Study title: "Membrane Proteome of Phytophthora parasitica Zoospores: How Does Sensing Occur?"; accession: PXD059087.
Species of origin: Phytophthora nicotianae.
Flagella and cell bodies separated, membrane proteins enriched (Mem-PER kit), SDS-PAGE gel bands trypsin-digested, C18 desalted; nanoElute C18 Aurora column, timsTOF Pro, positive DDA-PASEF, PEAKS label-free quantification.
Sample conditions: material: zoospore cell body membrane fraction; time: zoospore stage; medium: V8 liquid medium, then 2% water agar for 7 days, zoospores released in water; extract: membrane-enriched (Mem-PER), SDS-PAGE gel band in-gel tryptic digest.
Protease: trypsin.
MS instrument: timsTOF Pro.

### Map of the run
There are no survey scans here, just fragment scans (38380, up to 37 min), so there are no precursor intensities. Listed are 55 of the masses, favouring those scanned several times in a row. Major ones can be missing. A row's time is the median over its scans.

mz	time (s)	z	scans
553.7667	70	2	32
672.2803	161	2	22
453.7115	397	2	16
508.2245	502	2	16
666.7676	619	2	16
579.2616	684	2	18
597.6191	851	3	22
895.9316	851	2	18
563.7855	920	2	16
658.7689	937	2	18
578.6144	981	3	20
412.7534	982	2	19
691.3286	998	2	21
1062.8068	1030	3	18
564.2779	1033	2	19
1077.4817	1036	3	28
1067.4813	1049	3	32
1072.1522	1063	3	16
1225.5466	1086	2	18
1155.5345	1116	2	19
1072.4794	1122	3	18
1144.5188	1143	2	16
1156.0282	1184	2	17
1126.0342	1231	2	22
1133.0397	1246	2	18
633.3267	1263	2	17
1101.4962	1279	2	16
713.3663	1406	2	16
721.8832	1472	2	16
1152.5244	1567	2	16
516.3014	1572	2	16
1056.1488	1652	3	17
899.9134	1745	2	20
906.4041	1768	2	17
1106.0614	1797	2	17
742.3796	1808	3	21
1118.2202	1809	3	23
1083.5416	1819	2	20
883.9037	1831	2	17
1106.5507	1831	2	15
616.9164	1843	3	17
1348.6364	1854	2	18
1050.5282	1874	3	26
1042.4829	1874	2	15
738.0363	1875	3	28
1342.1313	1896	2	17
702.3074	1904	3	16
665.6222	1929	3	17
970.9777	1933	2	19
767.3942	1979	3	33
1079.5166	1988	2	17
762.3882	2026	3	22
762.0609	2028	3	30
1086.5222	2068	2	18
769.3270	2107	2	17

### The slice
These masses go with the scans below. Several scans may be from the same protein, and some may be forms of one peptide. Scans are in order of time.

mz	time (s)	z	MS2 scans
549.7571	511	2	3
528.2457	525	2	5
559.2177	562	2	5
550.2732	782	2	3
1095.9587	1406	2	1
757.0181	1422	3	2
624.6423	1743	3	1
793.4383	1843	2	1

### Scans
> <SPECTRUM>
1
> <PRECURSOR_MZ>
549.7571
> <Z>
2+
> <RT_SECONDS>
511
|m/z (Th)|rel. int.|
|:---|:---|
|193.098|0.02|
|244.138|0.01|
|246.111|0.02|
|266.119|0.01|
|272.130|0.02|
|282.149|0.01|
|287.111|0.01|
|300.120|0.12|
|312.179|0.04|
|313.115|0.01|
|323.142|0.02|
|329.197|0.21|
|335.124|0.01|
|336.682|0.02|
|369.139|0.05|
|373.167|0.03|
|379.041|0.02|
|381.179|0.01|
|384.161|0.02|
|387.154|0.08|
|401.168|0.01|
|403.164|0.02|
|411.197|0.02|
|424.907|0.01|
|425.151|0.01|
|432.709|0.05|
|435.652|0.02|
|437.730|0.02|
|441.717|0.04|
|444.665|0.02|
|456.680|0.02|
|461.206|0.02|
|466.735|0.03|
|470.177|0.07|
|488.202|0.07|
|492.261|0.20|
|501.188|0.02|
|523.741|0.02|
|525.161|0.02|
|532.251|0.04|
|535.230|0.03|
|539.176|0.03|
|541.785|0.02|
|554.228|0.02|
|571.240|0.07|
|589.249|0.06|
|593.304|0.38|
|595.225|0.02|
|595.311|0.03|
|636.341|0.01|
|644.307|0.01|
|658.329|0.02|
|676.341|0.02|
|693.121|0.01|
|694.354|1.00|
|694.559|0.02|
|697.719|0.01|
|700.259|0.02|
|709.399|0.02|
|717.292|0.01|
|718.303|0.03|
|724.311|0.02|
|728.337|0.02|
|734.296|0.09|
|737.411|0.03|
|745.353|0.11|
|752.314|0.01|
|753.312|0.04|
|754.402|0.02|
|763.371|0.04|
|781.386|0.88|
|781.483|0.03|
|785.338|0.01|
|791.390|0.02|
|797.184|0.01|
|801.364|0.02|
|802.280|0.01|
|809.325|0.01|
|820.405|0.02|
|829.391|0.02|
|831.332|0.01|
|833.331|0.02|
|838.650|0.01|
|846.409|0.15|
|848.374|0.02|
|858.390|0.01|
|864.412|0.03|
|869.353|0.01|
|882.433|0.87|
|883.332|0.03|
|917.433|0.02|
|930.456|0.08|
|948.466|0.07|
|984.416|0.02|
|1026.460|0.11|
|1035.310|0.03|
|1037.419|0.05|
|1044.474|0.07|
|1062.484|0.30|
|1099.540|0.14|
Ranked matches:
1. DTTSTTYPGR | 99%
Source protein: EGF-like domain-containing protein (L914_20395, W2M749)
Matched peaks: 300.120 is b3-H2O, 329.197 is y3, 387.154 is b4-H2O, 432.709 is y8-H2O²⁺, 441.717 is y8²⁺, 488.202 is b5-H2O, 492.261 is y4, 589.249 is b6-H2O, 593.304 is y5, 676.341 is y6-H2O, 694.354 is y6, 752.314 is b7-H2O, 763.371 is y7-H2O, 781.386 is y7, 864.412 is y8-H2O, 882.433 is y8

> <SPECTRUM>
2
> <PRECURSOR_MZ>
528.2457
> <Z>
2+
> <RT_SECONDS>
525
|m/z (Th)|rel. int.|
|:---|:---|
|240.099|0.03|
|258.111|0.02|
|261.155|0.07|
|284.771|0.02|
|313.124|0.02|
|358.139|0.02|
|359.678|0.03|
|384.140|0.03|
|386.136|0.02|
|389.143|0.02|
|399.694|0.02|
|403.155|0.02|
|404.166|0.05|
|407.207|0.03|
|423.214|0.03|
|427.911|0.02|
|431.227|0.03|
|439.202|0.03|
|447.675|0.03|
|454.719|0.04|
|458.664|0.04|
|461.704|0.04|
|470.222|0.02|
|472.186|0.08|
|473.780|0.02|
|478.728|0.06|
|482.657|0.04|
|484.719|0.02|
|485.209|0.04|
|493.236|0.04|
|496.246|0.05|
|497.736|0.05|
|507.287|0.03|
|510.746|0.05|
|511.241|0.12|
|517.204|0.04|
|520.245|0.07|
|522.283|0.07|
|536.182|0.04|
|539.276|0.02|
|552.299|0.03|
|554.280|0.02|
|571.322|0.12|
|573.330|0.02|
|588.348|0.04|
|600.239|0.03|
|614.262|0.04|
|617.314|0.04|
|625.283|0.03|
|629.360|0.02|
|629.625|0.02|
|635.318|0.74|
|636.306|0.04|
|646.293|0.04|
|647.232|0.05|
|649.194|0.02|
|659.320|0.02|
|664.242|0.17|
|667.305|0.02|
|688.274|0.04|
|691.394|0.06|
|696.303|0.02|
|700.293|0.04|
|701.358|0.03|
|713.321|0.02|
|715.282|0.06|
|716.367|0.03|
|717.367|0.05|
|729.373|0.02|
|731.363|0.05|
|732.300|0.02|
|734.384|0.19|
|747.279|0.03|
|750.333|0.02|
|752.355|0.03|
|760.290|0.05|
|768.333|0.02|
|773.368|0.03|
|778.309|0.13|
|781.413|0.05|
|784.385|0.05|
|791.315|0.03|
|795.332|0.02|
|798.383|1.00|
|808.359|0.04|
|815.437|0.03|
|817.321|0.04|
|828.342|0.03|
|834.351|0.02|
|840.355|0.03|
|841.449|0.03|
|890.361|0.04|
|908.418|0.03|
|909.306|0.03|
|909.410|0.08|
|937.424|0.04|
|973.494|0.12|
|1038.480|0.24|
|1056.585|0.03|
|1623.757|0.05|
Ranked matches:
1. EQYNM[Oxidation]LGGK | 25%
Matched peaks: 240.099 is b2-H2O, 258.111 is b2, 261.155 is y3, 399.694 is y7²⁺, 403.155 is b3-H2O, 496.246 is precursor-CH4SO²⁺, 517.204 is b4-H2O, 571.322 is y6-CH4SO, 635.318 is y6, 664.242 is b5-H2O, 734.384 is y7-CH4SO, 778.309 is b6-NH3, 795.332 is b6, 798.383 is y7, 834.351 is b7-H2O, 909.410 is y8-NH3

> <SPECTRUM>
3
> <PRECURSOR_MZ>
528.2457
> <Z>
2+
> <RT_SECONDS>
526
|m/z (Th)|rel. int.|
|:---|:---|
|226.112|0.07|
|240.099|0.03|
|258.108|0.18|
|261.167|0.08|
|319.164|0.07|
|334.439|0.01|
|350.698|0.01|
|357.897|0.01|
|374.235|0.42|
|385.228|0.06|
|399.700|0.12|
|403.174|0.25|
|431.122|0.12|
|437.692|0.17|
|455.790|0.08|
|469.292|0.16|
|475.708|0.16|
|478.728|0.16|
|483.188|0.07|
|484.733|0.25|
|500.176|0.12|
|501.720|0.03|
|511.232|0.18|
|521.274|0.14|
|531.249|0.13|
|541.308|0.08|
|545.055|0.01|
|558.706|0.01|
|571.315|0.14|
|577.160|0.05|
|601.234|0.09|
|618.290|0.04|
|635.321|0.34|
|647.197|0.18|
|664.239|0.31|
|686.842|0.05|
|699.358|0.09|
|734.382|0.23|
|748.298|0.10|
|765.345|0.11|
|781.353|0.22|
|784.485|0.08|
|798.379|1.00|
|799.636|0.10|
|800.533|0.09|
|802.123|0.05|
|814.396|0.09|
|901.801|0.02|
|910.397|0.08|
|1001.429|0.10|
Ranked matches:
1. EQYNM[Oxidation]LGGK | 80%
Matched peaks: 240.099 is b2-H2O, 258.108 is b2, 374.235 is y4, 399.700 is y7²⁺, 521.274 is y5, 571.315 is y6-CH4SO, 618.290 is y6-NH3, 635.321 is y6, 664.239 is b5-H2O, 734.382 is y7-CH4SO, 781.353 is y7-NH3, 798.379 is y7

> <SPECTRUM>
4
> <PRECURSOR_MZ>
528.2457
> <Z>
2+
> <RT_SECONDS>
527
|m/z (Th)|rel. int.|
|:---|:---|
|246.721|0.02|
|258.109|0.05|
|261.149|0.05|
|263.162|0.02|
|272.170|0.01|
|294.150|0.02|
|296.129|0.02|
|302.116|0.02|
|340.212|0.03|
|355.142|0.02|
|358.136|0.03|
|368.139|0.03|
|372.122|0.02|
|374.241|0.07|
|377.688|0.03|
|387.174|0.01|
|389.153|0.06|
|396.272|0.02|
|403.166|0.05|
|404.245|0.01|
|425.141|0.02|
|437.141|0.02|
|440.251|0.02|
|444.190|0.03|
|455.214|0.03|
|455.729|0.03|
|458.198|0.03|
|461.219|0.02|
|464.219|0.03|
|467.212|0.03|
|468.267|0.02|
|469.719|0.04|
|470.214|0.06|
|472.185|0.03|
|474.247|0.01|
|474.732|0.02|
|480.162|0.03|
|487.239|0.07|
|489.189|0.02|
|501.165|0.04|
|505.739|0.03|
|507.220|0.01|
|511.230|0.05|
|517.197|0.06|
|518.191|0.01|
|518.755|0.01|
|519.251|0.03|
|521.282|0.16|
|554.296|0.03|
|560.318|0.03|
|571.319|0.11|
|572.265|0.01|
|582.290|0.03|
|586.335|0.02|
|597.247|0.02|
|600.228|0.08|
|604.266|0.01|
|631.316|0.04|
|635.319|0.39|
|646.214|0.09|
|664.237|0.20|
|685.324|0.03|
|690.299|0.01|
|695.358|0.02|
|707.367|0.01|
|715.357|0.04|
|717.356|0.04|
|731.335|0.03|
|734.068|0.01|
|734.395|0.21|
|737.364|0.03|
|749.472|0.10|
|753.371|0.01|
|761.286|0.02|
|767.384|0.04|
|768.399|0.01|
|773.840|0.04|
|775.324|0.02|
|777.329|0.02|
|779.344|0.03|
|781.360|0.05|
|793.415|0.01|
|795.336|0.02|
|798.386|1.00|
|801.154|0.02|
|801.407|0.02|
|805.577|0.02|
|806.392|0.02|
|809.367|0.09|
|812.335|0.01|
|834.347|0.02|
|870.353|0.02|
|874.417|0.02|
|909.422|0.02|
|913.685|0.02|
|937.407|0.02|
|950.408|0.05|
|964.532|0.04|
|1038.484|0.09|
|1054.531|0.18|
Ranked matches:
1. EQYNM[Oxidation]LGGK | 85%
Matched peaks: 258.109 is b2, 374.241 is y4, 403.166 is b3-H2O, 455.214 is y8-NH3²⁺, 518.191 is b4-NH3, 521.282 is y5, 571.319 is y6-CH4SO, 635.319 is y6, 664.237 is b5-H2O, 731.335 is b6-CH4SO, 777.329 is b6-H2O, 781.360 is y7-NH3, 795.336 is b6, 798.386 is y7, 834.347 is b7-H2O, 909.422 is y8-NH3

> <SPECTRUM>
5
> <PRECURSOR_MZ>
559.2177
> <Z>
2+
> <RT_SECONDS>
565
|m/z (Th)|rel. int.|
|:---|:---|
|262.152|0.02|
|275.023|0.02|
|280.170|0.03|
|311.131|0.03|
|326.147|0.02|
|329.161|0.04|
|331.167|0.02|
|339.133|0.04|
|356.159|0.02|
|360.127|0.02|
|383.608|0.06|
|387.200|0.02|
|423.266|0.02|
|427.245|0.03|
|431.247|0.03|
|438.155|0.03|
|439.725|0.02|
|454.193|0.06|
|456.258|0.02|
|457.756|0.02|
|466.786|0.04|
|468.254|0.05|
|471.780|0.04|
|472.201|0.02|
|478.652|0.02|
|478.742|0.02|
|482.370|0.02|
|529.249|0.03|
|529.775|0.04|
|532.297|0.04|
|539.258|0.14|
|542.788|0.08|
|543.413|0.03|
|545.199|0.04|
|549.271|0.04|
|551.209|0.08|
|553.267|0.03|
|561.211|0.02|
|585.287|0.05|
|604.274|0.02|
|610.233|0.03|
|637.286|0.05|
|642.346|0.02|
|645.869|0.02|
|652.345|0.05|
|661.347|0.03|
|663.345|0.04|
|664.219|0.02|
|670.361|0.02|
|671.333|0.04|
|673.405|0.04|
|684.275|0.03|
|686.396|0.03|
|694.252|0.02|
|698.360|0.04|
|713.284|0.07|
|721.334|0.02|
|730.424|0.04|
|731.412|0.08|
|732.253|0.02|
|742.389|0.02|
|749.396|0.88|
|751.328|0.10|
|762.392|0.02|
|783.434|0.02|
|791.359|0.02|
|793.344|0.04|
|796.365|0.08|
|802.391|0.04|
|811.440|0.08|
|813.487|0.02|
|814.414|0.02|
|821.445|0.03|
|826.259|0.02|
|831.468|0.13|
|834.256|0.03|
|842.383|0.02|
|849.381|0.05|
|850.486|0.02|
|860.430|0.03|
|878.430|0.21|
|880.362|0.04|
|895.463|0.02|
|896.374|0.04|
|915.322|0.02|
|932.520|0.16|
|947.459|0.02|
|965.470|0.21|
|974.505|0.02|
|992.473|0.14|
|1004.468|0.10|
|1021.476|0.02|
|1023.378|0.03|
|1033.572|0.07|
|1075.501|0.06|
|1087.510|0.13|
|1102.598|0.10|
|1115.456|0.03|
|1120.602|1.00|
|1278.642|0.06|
Ranked matches: none found

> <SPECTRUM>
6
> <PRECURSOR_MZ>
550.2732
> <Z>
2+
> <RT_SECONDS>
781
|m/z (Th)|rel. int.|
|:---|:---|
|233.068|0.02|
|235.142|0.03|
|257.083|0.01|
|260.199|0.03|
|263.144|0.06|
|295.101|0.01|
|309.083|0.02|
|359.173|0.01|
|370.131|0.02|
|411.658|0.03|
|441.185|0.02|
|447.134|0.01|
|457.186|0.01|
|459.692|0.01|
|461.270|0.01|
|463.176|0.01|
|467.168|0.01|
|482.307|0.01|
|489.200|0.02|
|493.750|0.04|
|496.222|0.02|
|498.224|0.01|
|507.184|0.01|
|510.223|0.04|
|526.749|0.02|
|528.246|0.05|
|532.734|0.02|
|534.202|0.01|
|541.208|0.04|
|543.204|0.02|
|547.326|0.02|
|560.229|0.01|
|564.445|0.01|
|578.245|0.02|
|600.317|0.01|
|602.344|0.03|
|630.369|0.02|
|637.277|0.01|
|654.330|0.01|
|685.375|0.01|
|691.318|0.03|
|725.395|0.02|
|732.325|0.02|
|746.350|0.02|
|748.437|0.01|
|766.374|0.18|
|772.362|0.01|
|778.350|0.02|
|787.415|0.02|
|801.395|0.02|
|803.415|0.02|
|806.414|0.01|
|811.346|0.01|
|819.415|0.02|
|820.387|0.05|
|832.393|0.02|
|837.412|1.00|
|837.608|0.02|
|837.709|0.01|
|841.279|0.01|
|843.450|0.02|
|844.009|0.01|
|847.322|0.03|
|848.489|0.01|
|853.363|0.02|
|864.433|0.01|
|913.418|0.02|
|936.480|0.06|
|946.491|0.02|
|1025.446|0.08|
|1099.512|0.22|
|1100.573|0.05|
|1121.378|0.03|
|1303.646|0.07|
Ranked matches:
1. YVANN[Deamidated]GGYIK | 65%
2. YVAN[Deamidated]NGGYIK | 5%
The peaks do not settle the modification site.
Source protein: EGF-like domain-containing protein (L914_20395, W2M749), if the peptide is right
Matched peaks under the best match: 235.142 is a2, 260.199 is y2, 766.374 is y7, 820.387 is y8-NH3, 837.412 is y8, 936.480 is y9

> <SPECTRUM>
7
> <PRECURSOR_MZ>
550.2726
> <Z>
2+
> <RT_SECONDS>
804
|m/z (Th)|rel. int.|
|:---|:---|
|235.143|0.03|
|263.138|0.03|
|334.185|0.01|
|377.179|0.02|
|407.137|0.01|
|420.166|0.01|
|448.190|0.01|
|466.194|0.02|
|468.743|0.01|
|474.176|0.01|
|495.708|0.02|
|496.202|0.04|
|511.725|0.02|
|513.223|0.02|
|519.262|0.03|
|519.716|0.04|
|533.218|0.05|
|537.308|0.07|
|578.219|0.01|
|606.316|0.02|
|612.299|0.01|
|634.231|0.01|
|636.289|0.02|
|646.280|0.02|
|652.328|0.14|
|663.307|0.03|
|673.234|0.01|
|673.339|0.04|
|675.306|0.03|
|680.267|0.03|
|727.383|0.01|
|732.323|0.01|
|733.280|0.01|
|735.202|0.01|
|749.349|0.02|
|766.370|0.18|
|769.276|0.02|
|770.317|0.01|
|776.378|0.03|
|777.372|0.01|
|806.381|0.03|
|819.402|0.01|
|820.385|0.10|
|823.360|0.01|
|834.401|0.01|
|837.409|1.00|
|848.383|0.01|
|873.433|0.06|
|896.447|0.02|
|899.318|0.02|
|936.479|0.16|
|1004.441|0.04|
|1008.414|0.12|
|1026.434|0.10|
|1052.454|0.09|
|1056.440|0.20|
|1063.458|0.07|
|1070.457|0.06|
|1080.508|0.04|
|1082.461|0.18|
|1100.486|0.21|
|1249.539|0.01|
Ranked matches:
1. YVANN[Deamidated]GGYIK | 98%
Source protein: EGF-like domain-containing protein (L914_20395, W2M749)
Matched peaks: 235.143 is a2, 263.138 is b2, 468.743 is y9²⁺, 537.308 is y5, 652.328 is y6, 749.349 is y7-NH3, 766.370 is y7, 820.385 is y8-NH3, 837.409 is y8, 936.479 is y9

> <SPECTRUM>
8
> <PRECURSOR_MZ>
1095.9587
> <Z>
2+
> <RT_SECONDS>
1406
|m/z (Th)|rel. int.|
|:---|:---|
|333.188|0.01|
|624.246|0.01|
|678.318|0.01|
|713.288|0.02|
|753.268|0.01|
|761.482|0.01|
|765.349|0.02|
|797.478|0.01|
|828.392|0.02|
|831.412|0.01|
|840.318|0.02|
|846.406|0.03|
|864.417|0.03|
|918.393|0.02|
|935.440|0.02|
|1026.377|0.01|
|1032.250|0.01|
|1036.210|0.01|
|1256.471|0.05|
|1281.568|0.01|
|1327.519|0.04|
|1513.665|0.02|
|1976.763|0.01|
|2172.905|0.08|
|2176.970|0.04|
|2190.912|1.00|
Ranked matches:
1. TLNSFDSVATEDASEC[Carbamidomethyl]SSDR | 90%
Source protein: Glutamine--fructose-6-phosphate aminotransferase [isomerizing] (L917_13593, W2KPJ5)
Matched peaks: 624.246 is y5, 678.318 is b6, 765.349 is b7, 840.318 is y7, 846.406 is b8-H2O, 864.417 is b8, 935.440 is b9, 1026.377 is y9, 1256.471 is y11, 1327.519 is y12, 1976.763 is y18, 2190.912 is precursor

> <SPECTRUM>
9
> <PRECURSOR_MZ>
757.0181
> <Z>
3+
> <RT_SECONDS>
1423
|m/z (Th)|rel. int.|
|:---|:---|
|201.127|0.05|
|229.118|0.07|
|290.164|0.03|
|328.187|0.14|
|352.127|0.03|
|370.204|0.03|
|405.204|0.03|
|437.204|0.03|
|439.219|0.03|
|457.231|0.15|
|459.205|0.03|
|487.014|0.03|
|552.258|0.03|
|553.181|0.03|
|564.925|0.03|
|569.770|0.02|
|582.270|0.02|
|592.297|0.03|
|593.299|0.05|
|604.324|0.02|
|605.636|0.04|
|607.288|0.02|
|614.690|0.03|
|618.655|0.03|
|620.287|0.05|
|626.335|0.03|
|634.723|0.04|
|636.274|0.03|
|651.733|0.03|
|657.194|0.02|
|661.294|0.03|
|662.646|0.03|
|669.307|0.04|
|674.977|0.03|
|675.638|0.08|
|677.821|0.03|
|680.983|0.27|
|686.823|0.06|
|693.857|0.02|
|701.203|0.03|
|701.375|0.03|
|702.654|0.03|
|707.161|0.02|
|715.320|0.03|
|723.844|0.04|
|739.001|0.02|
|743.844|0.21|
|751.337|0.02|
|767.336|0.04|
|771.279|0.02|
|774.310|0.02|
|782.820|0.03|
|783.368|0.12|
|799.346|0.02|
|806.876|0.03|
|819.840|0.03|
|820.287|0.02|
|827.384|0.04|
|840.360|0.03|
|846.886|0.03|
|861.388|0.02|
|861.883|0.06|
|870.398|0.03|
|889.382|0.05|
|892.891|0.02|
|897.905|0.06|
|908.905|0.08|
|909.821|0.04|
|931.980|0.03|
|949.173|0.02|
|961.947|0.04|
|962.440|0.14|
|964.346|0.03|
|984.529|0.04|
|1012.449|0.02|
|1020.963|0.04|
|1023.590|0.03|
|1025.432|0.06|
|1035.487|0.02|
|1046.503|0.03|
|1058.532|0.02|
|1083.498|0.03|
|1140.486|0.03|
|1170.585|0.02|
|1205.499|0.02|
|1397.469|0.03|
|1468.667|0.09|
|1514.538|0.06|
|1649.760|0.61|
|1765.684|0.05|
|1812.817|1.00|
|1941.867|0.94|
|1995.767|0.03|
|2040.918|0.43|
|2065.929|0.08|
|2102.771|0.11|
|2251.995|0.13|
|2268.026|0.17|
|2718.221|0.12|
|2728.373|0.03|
Ranked matches: unknown

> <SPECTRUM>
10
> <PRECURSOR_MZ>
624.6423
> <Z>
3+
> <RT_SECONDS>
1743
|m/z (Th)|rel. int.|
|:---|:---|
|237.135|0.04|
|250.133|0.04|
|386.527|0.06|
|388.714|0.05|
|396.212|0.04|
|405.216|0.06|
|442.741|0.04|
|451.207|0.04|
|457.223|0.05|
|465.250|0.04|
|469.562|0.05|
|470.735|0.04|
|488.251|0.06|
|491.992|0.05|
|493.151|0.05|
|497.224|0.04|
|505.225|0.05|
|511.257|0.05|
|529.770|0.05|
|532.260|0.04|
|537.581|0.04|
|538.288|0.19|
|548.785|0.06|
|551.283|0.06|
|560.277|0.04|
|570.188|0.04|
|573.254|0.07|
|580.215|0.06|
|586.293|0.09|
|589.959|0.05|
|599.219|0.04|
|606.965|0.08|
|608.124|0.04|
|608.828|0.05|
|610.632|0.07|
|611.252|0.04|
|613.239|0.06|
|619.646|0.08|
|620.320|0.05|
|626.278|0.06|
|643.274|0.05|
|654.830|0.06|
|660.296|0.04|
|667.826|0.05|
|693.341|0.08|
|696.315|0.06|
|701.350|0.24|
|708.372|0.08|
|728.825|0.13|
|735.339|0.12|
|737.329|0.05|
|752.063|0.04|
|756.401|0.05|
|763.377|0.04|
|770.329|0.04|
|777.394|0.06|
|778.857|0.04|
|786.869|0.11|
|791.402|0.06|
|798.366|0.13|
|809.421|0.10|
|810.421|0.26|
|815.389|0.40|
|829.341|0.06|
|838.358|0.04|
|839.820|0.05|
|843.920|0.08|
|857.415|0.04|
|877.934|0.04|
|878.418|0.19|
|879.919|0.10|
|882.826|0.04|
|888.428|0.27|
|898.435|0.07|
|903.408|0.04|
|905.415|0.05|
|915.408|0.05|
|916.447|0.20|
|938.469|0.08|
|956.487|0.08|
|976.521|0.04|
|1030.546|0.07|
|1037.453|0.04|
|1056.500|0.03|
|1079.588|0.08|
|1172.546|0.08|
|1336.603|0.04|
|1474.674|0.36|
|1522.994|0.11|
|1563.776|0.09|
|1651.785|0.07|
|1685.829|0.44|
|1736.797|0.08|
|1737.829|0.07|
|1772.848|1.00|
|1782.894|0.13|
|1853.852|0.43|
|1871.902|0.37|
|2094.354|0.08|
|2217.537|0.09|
Ranked matches:
1. VSLVHN[Deamidated]GTFTNYYEVK | 98%
Source protein: Glutamine--fructose-6-phosphate aminotransferase [isomerizing] (L917_13593, W2KPJ5)
Matched peaks: 237.135 is int. VH, 396.212 is b8-H2O²⁺, 405.216 is b8²⁺, 465.250 is int. LVHN[Deamidated], 532.260 is y8²⁺, 538.288 is y4, 586.293 is b11²⁺, 660.296 is y11-NH3²⁺, 667.826 is b12²⁺, 701.350 is y5, 708.372 is b7, 728.825 is y12-NH3²⁺, 737.329 is y12²⁺, 786.869 is y13²⁺, 791.402 is b8-H2O, 798.366 is y6-NH3, 809.421 is b8, 815.389 is y6, 877.934 is y15-H2O²⁺, 878.418 is y15-NH3²⁺, 898.435 is y7-H2O, 916.447 is y7, 938.469 is b9-H2O, 956.487 is b9, 1336.603 is y11, 1685.829 is y14, 1772.848 is y15

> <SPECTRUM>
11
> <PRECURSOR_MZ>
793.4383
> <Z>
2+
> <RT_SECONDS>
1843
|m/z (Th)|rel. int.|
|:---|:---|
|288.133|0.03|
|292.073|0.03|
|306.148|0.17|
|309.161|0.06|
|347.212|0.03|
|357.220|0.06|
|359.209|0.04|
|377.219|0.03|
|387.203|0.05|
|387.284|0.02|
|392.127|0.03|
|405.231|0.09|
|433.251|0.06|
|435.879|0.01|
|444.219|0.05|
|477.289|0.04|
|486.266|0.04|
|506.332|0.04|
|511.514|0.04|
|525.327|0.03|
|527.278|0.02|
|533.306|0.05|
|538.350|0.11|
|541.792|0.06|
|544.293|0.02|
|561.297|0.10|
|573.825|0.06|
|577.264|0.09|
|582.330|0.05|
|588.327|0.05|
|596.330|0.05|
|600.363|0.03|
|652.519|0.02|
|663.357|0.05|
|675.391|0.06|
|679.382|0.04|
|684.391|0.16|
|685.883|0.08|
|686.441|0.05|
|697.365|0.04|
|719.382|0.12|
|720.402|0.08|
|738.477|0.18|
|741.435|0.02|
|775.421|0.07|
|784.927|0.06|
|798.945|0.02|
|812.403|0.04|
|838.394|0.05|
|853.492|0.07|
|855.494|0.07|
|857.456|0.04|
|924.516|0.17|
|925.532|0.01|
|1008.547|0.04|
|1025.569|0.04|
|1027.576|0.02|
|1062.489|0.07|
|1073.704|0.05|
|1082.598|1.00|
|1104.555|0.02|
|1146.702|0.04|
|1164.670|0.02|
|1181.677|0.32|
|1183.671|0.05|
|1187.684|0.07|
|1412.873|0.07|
Ranked matches:
1. FASVVGTADSIHLLR | 99%
Source protein: Glutamine--fructose-6-phosphate aminotransferase [isomerizing] (L917_13593, W2KPJ5)
Matched peaks: 288.133 is b3-H2O, 306.148 is b3, 387.203 is b4-H2O, 486.266 is b5-H2O, 533.306 is a6, 538.350 is y4, 541.792 is y10²⁺, 561.297 is b6, 582.330 is y11-H2O²⁺, 675.391 is y13-H2O²⁺, 684.391 is y13²⁺, 697.365 is b14-H2O²⁺, 784.927 is precursor-NH3²⁺, 853.492 is y7, 924.516 is y8, 1008.547 is y9-NH3, 1025.569 is y9, 1082.598 is y10, 1181.677 is y11

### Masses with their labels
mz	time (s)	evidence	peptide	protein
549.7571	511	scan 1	DTTSTTYPGR	EGF-like domain-containing protein (W2M749)
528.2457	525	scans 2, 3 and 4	EQYNM[Oxidation]LGGK	-
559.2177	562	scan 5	unassigned	-
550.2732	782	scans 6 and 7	YVANN[Deamidated]GGYIK	EGF-like domain-containing protein (W2M749)
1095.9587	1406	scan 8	TLNSFDSVATEDASEC[Carbamidomethyl]SSDR	Glutamine--fructose-6-phosphate aminotransferase [isomerizing] (W2KPJ5)
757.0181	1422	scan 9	unassigned	-
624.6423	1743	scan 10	VSLVHN[Deamidated]GTFTNYYEVK	Glutamine--fructose-6-phosphate aminotransferase [isomerizing] (W2KPJ5)
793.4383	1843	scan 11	FASVVGTADSIHLLR	Glutamine--fructose-6-phosphate aminotransferase [isomerizing] (W2KPJ5)

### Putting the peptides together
- Scans 1 and 7: 2 peptides of EGF-like domain-containing protein (L914_20395, W2M749). These scans cover residues 19-28 and 165-174 of its 338 residues. Scan 6 may belong here too.
- Scans 8, 10 and 11: 3 peptides of Glutamine--fructose-6-phosphate aminotransferase [isomerizing] (L917_13593, W2KPJ5). These scans cover residues 117-131, 170-185 and 402-421 of its 701 residues.